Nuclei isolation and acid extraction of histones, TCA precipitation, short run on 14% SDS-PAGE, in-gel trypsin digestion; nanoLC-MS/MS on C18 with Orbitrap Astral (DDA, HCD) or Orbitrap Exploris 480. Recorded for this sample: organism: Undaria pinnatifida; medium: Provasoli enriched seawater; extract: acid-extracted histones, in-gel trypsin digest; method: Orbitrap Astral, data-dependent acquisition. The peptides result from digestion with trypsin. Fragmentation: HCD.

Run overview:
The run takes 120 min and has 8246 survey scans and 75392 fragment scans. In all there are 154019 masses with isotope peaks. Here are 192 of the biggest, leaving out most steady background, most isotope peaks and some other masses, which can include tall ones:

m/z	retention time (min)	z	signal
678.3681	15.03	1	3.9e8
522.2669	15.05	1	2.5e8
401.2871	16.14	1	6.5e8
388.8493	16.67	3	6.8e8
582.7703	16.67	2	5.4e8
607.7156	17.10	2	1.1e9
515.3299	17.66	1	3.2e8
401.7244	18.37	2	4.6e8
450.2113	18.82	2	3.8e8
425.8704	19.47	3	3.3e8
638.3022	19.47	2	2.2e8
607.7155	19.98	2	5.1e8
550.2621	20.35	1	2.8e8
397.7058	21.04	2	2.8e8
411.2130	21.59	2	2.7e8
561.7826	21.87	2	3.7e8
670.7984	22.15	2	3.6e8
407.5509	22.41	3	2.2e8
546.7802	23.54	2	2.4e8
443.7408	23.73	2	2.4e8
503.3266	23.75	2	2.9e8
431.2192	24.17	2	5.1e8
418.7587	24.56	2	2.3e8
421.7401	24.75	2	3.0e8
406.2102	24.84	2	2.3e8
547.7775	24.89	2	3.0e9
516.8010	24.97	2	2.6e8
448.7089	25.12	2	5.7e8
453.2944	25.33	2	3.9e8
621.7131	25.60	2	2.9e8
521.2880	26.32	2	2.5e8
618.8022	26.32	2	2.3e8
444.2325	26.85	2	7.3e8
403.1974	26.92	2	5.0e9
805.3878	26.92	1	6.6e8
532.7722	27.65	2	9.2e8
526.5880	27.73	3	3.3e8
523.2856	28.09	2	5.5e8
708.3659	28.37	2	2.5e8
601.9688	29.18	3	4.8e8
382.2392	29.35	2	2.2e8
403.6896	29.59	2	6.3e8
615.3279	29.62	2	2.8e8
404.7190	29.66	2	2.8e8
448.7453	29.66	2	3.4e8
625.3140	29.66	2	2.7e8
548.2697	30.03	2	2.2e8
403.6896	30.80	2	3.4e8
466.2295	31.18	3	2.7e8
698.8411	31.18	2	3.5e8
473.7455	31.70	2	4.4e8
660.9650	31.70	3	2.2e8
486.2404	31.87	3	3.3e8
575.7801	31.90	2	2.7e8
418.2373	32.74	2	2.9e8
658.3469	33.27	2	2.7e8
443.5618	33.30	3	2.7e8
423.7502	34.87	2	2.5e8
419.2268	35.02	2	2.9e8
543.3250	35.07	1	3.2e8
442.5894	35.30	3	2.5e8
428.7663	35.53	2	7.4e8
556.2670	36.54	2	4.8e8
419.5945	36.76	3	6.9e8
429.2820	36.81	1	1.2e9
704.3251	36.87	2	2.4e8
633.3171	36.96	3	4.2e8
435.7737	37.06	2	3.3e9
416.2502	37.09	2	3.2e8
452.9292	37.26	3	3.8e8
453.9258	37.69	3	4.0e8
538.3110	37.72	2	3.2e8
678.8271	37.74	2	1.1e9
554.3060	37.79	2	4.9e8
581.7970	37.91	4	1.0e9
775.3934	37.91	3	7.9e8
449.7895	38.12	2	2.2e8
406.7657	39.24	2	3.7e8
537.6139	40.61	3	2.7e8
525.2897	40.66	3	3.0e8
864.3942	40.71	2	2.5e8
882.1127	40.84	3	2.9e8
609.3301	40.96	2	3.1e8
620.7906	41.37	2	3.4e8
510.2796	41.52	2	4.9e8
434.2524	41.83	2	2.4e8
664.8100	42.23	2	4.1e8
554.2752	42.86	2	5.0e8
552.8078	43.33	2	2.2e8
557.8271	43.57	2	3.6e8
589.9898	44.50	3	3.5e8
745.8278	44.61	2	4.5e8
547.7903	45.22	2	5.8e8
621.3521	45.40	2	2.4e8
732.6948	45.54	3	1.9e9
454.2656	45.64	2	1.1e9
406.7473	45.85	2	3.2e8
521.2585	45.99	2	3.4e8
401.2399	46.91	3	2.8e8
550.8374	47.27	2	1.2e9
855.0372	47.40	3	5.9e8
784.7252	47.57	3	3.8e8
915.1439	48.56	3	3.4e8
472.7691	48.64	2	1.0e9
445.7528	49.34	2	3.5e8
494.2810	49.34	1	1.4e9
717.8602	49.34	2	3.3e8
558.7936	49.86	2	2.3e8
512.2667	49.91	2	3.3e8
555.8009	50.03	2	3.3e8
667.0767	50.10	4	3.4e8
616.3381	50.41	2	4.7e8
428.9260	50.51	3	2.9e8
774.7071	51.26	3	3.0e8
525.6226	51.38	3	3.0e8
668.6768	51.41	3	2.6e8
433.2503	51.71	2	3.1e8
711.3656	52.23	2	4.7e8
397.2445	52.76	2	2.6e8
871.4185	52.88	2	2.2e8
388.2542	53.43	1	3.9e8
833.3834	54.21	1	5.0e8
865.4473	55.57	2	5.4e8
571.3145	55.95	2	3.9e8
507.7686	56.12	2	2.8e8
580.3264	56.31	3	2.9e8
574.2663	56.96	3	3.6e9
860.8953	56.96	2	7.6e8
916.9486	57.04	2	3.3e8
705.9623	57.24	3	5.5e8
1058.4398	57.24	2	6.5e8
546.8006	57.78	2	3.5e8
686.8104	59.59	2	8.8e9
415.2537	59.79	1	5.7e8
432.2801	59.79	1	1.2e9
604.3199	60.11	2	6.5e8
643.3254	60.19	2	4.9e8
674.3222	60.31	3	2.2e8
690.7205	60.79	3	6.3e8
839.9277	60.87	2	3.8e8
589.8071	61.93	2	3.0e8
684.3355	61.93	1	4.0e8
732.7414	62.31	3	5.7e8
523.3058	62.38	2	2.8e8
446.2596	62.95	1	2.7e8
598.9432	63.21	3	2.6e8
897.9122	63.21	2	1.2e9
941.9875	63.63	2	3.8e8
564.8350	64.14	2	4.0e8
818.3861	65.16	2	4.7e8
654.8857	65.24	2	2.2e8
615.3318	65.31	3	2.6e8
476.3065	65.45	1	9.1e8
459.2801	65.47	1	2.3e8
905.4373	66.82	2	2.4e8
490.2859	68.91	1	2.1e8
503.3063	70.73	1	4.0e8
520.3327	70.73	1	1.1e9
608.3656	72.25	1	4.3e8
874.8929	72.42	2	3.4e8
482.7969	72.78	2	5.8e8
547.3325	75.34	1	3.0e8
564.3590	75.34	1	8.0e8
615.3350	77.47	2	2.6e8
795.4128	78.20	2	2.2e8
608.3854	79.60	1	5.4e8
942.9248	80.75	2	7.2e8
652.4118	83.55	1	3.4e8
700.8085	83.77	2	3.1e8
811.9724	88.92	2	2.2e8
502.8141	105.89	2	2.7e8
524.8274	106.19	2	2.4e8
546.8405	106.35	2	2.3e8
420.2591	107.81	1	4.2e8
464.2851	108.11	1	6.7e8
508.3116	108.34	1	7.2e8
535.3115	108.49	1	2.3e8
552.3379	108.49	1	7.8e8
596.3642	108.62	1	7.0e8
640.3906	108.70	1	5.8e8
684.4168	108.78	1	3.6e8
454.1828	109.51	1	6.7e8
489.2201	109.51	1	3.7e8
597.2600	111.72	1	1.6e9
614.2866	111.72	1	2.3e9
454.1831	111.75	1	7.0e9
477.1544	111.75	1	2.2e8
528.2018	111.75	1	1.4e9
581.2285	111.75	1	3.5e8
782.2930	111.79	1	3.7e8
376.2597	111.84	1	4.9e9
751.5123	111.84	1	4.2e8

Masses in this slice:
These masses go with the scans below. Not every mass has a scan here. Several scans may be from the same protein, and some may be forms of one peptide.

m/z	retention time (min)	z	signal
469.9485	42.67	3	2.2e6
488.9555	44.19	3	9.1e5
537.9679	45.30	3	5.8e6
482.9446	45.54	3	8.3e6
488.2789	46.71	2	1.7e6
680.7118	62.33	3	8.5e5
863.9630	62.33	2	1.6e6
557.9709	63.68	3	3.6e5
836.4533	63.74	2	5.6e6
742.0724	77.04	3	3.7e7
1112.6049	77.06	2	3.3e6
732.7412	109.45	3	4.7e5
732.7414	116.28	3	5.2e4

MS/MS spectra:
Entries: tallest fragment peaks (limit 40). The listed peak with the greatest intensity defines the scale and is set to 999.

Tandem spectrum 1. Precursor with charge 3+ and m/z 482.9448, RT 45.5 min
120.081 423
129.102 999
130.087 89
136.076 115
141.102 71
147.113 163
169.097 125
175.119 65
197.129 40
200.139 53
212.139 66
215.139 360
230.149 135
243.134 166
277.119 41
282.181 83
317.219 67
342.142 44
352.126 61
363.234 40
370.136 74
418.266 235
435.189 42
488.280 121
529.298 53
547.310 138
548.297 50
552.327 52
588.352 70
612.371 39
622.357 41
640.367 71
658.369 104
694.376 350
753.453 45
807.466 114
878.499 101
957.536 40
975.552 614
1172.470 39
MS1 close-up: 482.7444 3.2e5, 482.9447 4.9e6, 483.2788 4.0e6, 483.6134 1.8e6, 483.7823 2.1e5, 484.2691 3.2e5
Top hit: LETKPAIFETGIK - 99%
Protein: ATP synthase subunit beta (atpB, A0A6B7ILI1, Scytosiphon promiscuus)
Identified fragments:
Imm-F	120.08
y1-H2O	129.10
y1-NH3	130.09
int PA-CO	141.10
y1	147.11
int PA	169.10
int TK-H2O	212.14
a2	215.14
int TK	230.15
b2	243.13
int FE	277.12
int PAI	282.18
y3	317.22
y4	418.27
int FETG	435.19
y9²⁺	488.28
y5-H2O	529.30
y5	547.31
y10²⁺	552.33
a6	612.37
b6-H2O	622.36
b6	640.37
y12-H2O²⁺	658.37
y6	694.38
b7	753.45
y7	807.47
y8	878.50
y9-H2O	957.54
y9	975.55

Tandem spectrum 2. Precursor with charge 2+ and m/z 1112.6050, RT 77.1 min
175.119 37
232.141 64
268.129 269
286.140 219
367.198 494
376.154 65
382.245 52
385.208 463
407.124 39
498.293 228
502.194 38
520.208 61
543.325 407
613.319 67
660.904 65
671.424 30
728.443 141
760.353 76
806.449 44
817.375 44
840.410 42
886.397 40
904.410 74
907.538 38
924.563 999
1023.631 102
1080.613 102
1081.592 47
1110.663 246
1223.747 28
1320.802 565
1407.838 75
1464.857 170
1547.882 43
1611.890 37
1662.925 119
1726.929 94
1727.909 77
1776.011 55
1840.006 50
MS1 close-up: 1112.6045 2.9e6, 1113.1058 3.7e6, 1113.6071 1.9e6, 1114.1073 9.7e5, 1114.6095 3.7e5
Top hit: [Formyl]-GVTVIDM[Oxidation]GSPISVPVGKPTLGR - 90%
Protein: ATP synthase subunit beta (atpB, A0A6B7ILI1, Scytosiphon promiscuus)
Identified fragments:
y1	175.12
y2	232.14
b3-H2O	268.13
b3	286.14
b4-H2O	367.20
int IDM[Oxidation]	376.15
int PVGK	382.25
b4	385.21
int DM[Oxidation]GS	407.12
b5	498.29
y5	543.33
b6	613.32
y13²⁺	660.90
y6	671.42
y7	728.44
b7	760.35
y16²⁺	806.45
b8	817.38
b9-CH4SO	840.41
b9-H2O	886.40
b9	904.41
y9-NH3	907.54
y9	924.56
y10	1023.63
p-CH4SO²⁺	1080.61
y11	1110.66
y12	1223.75
y13	1320.80
y14	1407.84
y15	1464.86
y16-CH4SO	1547.88
y16	1611.89
y17-CH4SO	1662.93
y17	1726.93
y18-CH4SO	1776.01
y18	1840.01

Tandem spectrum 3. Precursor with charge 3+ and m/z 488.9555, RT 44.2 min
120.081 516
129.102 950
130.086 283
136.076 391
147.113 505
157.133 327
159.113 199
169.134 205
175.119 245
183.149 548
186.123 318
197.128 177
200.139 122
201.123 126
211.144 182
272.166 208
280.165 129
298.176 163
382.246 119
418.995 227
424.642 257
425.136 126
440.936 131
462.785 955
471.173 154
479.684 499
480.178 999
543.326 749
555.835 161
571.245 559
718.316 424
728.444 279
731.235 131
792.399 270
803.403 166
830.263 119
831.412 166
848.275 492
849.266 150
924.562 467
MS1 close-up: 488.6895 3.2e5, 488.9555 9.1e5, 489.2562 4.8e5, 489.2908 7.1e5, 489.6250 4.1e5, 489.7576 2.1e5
Relative to scan 2, the neutral mass is about 759.35 Da lighter. The peaks in common include that scan's y1, y5, y7 and y9.
Top hit: GSPISVPVGKPTLGR - 85% or other - 15%
Protein: ATP synthase subunit beta (atpB, A0A6B7ILI1, Scytosiphon promiscuus)
Identified fragments:
y1	175.12
y5²⁺	272.17
int SPI-H2O	280.17
int SPI	298.18
int PVGK	382.25
y13³⁺	440.94
y9²⁺	462.79
y5	543.33
y11²⁺	555.84
y7	728.44
y9	924.56

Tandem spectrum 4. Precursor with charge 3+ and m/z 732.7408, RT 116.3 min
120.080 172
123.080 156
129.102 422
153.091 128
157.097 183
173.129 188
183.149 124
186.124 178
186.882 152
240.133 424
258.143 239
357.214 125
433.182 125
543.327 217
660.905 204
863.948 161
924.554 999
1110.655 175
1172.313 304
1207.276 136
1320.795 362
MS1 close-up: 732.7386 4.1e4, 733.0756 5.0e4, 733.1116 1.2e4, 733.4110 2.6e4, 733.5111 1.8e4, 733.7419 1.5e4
Against scan 2, the neutral mass is about 27.99 Da lighter. Shared peaks include that scan's y5, y9, y11, y13 and y13²⁺. Moved by the same mass: scan 2's b3 to 258.14, b4 to 357.21.
Top hit: GVTVIDM[Oxidation]GSPISVPVGKPTLGR - 90%
Protein: ATP synthase subunit beta (atpB, A0A6B7ILI1, Scytosiphon promiscuus)
Identified fragments:
a2	129.10
b2	157.10
int GK	186.12
b3-H2O	240.13
b3	258.14
b4	357.21
y5	543.33
y13²⁺	660.91
y17²⁺	863.95
y9	924.55
y11	1110.66
y13	1320.80

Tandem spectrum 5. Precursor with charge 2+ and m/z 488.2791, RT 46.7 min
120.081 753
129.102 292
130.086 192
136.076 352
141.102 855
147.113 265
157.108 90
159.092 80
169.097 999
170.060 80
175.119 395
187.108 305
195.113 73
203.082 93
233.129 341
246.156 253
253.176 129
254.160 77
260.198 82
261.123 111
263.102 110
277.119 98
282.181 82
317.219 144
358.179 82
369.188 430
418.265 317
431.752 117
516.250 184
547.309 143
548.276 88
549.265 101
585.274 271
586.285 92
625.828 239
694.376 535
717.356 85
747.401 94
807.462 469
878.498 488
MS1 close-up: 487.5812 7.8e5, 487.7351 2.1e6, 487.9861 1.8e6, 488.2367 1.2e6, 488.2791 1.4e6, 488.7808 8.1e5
Relative to scan 1, this peptide measures about 471.27 Da lighter. Shared peaks include scan 1's y1, y3, y4, y5, y6, y7 and y8. Shifted by that mass: that scan's b6 to 169.10 (b2 here), b7 to 282.18 (b3 here).
Top hit: PAIFETGIK - 99%
Protein: ATP synthase subunit beta (atpB, A0A6B7ILI1, Scytosiphon promiscuus)
Identified fragments:
Imm-F	120.08
y1-H2O	129.10
y1-NH3	130.09
a2	141.10
y1	147.11
b2	169.10
y2	260.20
int FE	277.12
b3	282.18
y3	317.22
y4	418.27
y5	547.31
y6	694.38
y7	807.46
y8	878.50

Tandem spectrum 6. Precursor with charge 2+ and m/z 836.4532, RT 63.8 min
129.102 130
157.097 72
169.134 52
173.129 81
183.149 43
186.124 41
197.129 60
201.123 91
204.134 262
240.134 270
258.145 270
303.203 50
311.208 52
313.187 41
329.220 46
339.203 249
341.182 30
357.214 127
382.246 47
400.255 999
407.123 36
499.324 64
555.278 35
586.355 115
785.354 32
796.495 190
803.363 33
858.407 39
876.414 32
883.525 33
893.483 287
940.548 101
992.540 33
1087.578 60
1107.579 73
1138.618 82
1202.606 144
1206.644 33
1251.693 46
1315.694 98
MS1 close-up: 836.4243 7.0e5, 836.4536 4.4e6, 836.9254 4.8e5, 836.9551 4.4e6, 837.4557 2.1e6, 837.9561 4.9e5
Relative to scan 4, the neutral mass is about 524.31 Da lighter. Shared peaks include scan 4's b2, b3 and b4. Shifted by that mass: scan 4's y9 to 400.26 (y4 here), y11 to 586.36 (y6 here), y13 to 796.50 (y8 here).
Top hit: GVTVIDM[Oxidation]GSPISVPVGK - 99%
Protein: ATP synthase subunit beta (atpB, A0A6B7ILI1, Scytosiphon promiscuus)
Identified fragments:
a2	129.10
b2	157.10
int VP-CO	169.13
int VT-CO	173.13
y2-H2O	186.12
int VP	197.13
int VT	201.12
y2	204.13
b3-H2O	240.13
b3	258.15
y3	303.20
a4	329.22
b4-H2O	339.20
b4	357.21
y4-H2O	382.25
y4	400.26
int DM[Oxidation]GS	407.12
y5	499.32
y6	586.36
y8	796.50
b9-H2O	858.41
b9	876.41
y9	883.53
y10	940.55
y11	1087.58
y12-CH4SO	1138.62
y12	1202.61
y13-CH4SO	1251.69
y13	1315.69

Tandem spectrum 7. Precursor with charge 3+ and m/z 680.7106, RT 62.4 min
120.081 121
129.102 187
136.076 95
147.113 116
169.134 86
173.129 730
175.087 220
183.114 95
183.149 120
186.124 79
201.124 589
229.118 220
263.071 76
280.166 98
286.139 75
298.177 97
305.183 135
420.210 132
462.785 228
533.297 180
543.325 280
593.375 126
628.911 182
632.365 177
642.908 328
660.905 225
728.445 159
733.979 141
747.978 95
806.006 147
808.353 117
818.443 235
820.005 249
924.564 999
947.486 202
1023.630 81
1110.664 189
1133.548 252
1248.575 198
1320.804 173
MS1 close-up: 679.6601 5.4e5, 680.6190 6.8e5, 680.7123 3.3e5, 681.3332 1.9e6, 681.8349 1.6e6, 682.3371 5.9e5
Compared with scan 4, the neutral mass is about 156.09 Da lighter. Recurring here: scan 4's y5, y9, y11, y13 and y13²⁺. Shifted by that mass: scan 4's b4 to 201.12 (b2 here).
Top hit: TVIDM[Oxidation]GSPISVPVGKPTLGR - 90%
Protein: ATP synthase subunit beta (atpB, A0A6B7ILI1, Scytosiphon promiscuus)
Identified fragments:
a2	173.13
b2-H2O	183.11
int GK	186.12
b2	201.12
int ID	229.12
int DM[Oxidation]	263.07
int SPI-H2O	280.17
int SPI	298.18
y9²⁺	462.79
y5	543.33
y13²⁺	660.91
y7	728.45
y9	924.56
y10	1023.63
y11	1110.66
y13	1320.80

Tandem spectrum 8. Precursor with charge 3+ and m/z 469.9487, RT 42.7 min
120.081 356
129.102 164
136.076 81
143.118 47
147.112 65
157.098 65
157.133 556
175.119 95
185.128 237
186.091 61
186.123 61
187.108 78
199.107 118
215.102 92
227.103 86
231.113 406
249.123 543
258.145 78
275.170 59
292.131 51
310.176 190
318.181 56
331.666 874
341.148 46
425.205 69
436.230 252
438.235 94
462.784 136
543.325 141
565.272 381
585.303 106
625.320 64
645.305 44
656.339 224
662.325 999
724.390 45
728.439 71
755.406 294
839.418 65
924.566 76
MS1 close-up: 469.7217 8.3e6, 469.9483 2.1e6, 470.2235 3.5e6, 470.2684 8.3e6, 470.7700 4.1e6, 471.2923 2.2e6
Compared with scan 3, the neutral mass is about 57.02 Da lighter. The peaks in common include scan 3's y1, y5, y7, y9 and y9²⁺.
Top hit: SPISVPVGKPTLGR - 65% or other - 35%
Protein: ATP synthase subunit beta (atpB, A0A6B7ILI1, Scytosiphon promiscuus), if the peptide is right
Identified fragments:
a2	157.10
y1	175.12
y9²⁺	462.78
y5	543.33
y7	728.44
y9	924.57

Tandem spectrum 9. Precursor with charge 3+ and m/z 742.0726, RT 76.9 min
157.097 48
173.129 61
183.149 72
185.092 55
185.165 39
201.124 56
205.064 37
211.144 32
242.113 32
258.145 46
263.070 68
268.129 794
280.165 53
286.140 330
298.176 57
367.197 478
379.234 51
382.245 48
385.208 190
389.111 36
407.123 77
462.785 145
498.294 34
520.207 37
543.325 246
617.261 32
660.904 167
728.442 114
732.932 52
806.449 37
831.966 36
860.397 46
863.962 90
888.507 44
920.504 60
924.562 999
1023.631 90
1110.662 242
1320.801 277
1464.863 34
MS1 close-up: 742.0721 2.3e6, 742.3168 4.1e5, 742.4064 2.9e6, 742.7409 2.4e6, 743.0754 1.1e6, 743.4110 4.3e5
Same neutral mass as scan 2, in a different charge state and at about the same time. The peaks in common include that scan's y7, y9, y10, y11, y13, y13²⁺, y15 and y16²⁺.
Top hit: [Formyl]-GVTVIDM[Oxidation]GSPISVPVGKPTLGR - 80% or GVT[Formyl]VIDM[Oxidation]GSPISVPVGKPTLGR - 5% or other - 15%
Localization is not certain.
Protein: ATP synthase subunit beta (atpB, A0A6B7ILI1, Scytosiphon promiscuus)
Identified fragments (top candidate):
a2	157.10
int VT-CO	173.13
int PI-CO	183.15
b2	185.09
int VT	201.12
int M[Oxidation]G	205.06
int PI	211.14
int GSP	242.11
a3	258.15
int DM[Oxidation]	263.07
b3-H2O	268.13
int SPI-H2O	280.17
b3	286.14
int SPI	298.18
b4-H2O	367.20
int PVGK	382.25
b4	385.21
int DM[Oxidation]GS	407.12
y9²⁺	462.79
b5	498.29
y5	543.33
y13²⁺	660.90
y7	728.44
y15²⁺	732.93
y16²⁺	806.45
y17-CH4SO²⁺	831.97
y17²⁺	863.96
y18-CH4SO²⁺	888.51
y18²⁺	920.50
y9	924.56
y10	1023.63
y11	1110.66
y13	1320.80
y15	1464.86

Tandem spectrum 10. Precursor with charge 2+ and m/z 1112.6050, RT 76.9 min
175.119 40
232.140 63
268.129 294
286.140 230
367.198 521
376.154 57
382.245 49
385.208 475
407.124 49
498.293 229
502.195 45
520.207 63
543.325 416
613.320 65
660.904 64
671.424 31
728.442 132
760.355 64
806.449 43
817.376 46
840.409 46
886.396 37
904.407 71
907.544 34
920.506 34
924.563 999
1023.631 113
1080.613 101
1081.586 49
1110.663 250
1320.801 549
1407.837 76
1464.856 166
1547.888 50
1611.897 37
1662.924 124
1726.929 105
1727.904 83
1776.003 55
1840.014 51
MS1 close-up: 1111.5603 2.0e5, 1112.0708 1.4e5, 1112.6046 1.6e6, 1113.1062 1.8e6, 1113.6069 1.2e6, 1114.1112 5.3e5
The same precursor as scan 2 and at about the same time. Shared peaks include that scan's y13, y13²⁺, y14, y15, y16, y16²⁺, y17 and y18.
Top hit: [Formyl]-GVTVIDM[Oxidation]GSPISVPVGKPTLGR - 85% or other - 15%
Protein: ATP synthase subunit beta (atpB, A0A6B7ILI1, Scytosiphon promiscuus)
Identified fragments:
y1	175.12
y2	232.14
b3-H2O	268.13
b3	286.14
b4-H2O	367.20
int IDM[Oxidation]	376.15
int PVGK	382.25
b4	385.21
int DM[Oxidation]GS	407.12
b5	498.29
y5	543.33
b6	613.32
y13²⁺	660.90
y6	671.42
y7	728.44
b7	760.36
y16²⁺	806.45
b8	817.38
b9-CH4SO	840.41
b9-H2O	886.40
b9	904.41
y9-NH3	907.54
y18²⁺	920.51
y9	924.56
y10	1023.63
p-CH4SO²⁺	1080.61
y11	1110.66
y13	1320.80
y14	1407.84
y15	1464.86
y16-CH4SO	1547.89
y16	1611.90
y17-CH4SO	1662.92
y17	1726.93
y18-CH4SO	1776.00
y18	1840.01

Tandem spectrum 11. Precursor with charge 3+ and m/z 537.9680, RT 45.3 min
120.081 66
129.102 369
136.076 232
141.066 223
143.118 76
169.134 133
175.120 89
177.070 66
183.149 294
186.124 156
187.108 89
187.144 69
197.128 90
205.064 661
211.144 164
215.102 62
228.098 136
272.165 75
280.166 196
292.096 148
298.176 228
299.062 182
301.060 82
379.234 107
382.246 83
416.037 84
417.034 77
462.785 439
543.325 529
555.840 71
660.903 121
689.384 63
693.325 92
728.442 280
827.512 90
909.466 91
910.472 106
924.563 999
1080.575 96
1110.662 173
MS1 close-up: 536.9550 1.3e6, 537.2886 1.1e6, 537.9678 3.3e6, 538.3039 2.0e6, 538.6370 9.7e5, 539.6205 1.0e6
Compared with scan 7, the neutral mass is about 428.23 Da lighter. The peaks in common include that scan's y5, y7, y9, y9²⁺, y11 and y13²⁺.
Top hit: M[Oxidation]GSPISVPVGKPTLGR - 99%
Protein: ATP synthase subunit beta (atpB, A0A6B7ILI1, Scytosiphon promiscuus)
Identified fragments:
b2-CH4SO	141.07
int VP-CO	169.13
y1	175.12
a2	177.07
int PI-CO	183.15
int GK	186.12
int SV	187.11
int VP	197.13
b2	205.06
int PI	211.14
b3-CH4SO	228.10
y5²⁺	272.17
int SPI-H2O	280.17
b3	292.10
int SPI	298.18
int PVGK	382.25
y9²⁺	462.79
y5	543.33
y11²⁺	555.84
y13²⁺	660.90
y7	728.44
y8	827.51
y9	924.56
y11	1110.66

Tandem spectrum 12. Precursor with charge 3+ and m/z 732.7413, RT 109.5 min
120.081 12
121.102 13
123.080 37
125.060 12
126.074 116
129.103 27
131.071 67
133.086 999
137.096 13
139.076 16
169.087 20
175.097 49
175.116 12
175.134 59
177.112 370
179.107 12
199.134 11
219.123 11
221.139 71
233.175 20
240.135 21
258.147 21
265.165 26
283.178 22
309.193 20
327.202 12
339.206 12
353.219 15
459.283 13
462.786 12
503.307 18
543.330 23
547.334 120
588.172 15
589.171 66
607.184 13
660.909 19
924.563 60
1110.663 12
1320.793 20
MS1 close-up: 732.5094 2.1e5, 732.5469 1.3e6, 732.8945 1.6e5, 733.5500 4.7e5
The same precursor as scan 4, but 7 min earlier. Shared peaks include scan 4's b3, y5, y9, y11, y13 and y13²⁺.
Top hit: GVTVIDM[Oxidation]GSPISVPVGKPTLGR - 85% or other - 15%
Protein: ATP synthase subunit beta (atpB, A0A6B7ILI1, Scytosiphon promiscuus)
Identified fragments:
a2	129.10
y1	175.12
b3-H2O	240.14
b3	258.15
y6-H2O²⁺	327.20
b4-H2O	339.21
y9²⁺	462.79
y10-H2O²⁺	503.31
y5	543.33
y13²⁺	660.91
y9	924.56
y11	1110.66
y13	1320.79

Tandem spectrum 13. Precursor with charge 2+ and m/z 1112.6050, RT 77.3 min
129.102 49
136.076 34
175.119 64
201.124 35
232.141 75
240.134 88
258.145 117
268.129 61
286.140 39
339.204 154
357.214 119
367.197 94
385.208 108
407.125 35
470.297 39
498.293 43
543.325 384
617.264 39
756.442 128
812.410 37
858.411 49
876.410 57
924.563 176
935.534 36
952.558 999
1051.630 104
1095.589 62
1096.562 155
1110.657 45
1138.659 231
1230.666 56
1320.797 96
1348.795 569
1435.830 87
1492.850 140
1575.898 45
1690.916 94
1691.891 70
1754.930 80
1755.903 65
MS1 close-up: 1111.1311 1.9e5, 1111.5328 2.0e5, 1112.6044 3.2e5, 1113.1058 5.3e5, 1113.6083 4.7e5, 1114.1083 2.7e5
The same precursor as scan 2 and at about the same time. A modification may sit on another residue here, which would move the fragments between the two sites. Shared peaks include that scan's y1, y2 and y5.
Top hit: GVTVIDM[Oxidation]GSPISVPVGK[Formyl]PTLGR - 90%
Protein: ATP synthase subunit beta (atpB, A0A6B7ILI1, Scytosiphon promiscuus)
Identified fragments:
a2	129.10
y1	175.12
int VT	201.12
y2	232.14
b3-H2O	240.13
b3	258.15
b4-H2O	339.20
b4	357.21
int SPIS	385.21
int DM[Oxidation]GS	407.13
b5	470.30
y5	543.33
y7	756.44
b9-CH4SO	812.41
b9-H2O	858.41
b9	876.41
y9-NH3	935.53
y9	952.56
y10	1051.63
y11	1138.66
y13	1348.80
y14	1435.83
y15	1492.85
y17-CH4SO	1690.92

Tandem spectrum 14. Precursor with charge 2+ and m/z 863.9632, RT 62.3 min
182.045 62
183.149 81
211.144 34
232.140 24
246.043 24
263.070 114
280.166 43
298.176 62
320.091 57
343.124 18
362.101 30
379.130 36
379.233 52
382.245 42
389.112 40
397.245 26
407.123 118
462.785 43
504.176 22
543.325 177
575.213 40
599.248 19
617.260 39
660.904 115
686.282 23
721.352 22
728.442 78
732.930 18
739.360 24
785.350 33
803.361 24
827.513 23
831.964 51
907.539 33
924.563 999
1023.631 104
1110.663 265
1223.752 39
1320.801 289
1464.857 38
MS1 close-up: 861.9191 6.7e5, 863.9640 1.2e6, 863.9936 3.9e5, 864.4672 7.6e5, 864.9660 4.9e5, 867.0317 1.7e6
Relative to scan 11, this peptide measures about 115.03 Da heavier. Recurring here: that scan's y5, y7, y8, y9, y9²⁺, y11 and y13²⁺. Shifted by that mass: that scan's b2 to 320.09 (b3 here), b3 to 407.12 (b4 here).
Top hit: DM[Oxidation]GSPISVPVGKPTLGR - 99%
Protein: ATP synthase subunit beta (atpB, A0A6B7ILI1, Scytosiphon promiscuus)
Identified fragments:
int PI-CO	183.15
int PI	211.14
y2	232.14
b2	263.07
int SPI-H2O	280.17
int SPI	298.18
b3	320.09
b4-CH4SO	343.12
a4	379.13
int PVGK	382.25
b4-H2O	389.11
int PISV	397.25
b4	407.12
y9²⁺	462.79
b5	504.18
y5	543.33
b6-H2O	599.25
b6	617.26
y13²⁺	660.90
b7-H2O	686.28
y7	728.44
y15²⁺	732.93
b8-CH4SO	739.36
b8-H2O	785.35
b8	803.36
y8	827.51
p-CH4SO²⁺	831.96
y9-NH3	907.54
y9	924.56
y10	1023.63
y11	1110.66
y12	1223.75
y13	1320.80
y15	1464.86

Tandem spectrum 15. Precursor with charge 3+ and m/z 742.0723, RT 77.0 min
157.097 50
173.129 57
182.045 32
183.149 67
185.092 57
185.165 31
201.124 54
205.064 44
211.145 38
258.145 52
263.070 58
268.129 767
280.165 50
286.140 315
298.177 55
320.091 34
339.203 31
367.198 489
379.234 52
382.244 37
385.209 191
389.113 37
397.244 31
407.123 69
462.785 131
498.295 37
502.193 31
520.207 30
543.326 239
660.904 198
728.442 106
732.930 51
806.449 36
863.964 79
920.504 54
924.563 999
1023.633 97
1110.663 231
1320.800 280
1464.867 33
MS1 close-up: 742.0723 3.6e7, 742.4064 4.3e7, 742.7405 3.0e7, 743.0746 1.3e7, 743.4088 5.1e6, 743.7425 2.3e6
The same neutral mass as scan 2, in a different charge state and at about the same time. Shared peaks include that scan's y7, y9, y10, y11, y13, y13²⁺, y15 and y16²⁺.
Top hit: [Formyl]-GVTVIDM[Oxidation]GSPISVPVGKPTLGR - 80% or GVT[Formyl]VIDM[Oxidation]GSPISVPVGKPTLGR - 5% or other - 15%
Localization is not certain.
Protein: ATP synthase subunit beta (atpB, A0A6B7ILI1, Scytosiphon promiscuus)
Identified fragments (top candidate):
a2	157.10
int VT-CO	173.13
int PI-CO	183.15
b2	185.09
int VT	201.12
int M[Oxidation]G	205.06
int PI	211.15
a3	258.15
int DM[Oxidation]	263.07
b3-H2O	268.13
int SPI-H2O	280.17
b3	286.14
int SPI	298.18
int DM[Oxidation]G	320.09
b4-H2O	367.20
int PVGK	382.24
b4	385.21
int PISV	397.24
int DM[Oxidation]GS	407.12
y9²⁺	462.79
b5	498.30
y5	543.33
y13²⁺	660.90
y7	728.44
y15²⁺	732.93
y16²⁺	806.45
y17²⁺	863.96
y18²⁺	920.50
y9	924.56
y10	1023.63
y11	1110.66
y13	1320.80
y15	1464.87

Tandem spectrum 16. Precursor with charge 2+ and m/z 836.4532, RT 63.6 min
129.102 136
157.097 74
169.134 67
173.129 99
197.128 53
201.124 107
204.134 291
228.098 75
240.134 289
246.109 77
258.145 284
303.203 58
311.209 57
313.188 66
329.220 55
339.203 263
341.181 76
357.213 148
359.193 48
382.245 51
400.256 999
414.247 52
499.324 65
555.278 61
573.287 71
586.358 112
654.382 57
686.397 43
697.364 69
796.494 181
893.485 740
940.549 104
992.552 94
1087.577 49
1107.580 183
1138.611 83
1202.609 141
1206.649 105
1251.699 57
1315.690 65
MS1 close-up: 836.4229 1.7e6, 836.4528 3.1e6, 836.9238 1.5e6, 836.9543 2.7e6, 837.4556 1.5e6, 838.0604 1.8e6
The same precursor as scan 6 and at about the same time. Recurring here: scan 6's y4, y5, y6, y8, y10, y11, y12 and y13.
Top hit: GVTVIDM[Oxidation]GSPISVPVGK - 99%
Protein: ATP synthase subunit beta (atpB, A0A6B7ILI1, Scytosiphon promiscuus)
Identified fragments:
a2	129.10
b2	157.10
int VP-CO	169.13
int VT-CO	173.13
int VP	197.13
int VT	201.12
y2	204.13
b3-H2O	240.13
b3	258.15
y3	303.20
a4	329.22
b4-H2O	339.20
b4	357.21
y4-H2O	382.25
y4	400.26
y5	499.32
y6	586.36
y8	796.49
y10	940.55
y11	1087.58
y12-CH4SO	1138.61
y12	1202.61
y13-CH4SO	1251.70
y13	1315.69

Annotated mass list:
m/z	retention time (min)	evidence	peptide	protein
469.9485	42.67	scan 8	SPISVPVGKPTLGR (uncertain)	atpB, if the peptide is right
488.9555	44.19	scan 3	GSPISVPVGKPTLGR	atpB
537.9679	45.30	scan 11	M[Oxidation]GSPISVPVGKPTLGR	atpB
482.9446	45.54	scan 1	LETKPAIFETGIK	atpB
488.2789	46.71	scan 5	PAIFETGIK	atpB
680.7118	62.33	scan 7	TVIDM[Oxidation]GSPISVPVGKPTLGR	atpB
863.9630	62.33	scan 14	DM[Oxidation]GSPISVPVGKPTLGR	atpB
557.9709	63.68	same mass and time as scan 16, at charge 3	GVTVIDM[Oxidation]GSPISVPVGK	atpB
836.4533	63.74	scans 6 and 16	GVTVIDM[Oxidation]GSPISVPVGK	atpB
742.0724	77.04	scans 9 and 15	[Formyl]-GVTVIDM[Oxidation]GSPISVPVGKPTLGR (site uncertain)	atpB
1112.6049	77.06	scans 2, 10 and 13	GVTVIDM[Oxidation]GSPISVPVGK[Formyl]PTLGR	atpB
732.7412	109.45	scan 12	GVTVIDM[Oxidation]GSPISVPVGKPTLGR	atpB
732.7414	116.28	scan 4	GVTVIDM[Oxidation]GSPISVPVGKPTLGR	atpB

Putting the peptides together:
- Scans 1, 2, 3, 4, 5, 6, 7, 9, 10, 11, 12, 13, 14, 15 and 16: 8 peptides of ATP synthase subunit beta (atpB, A0A6B7ILI1, Scytosiphon promiscuus). These scans cover residues 77-98 and 131-143 of its 481 residues. Scan 8 may belong here too.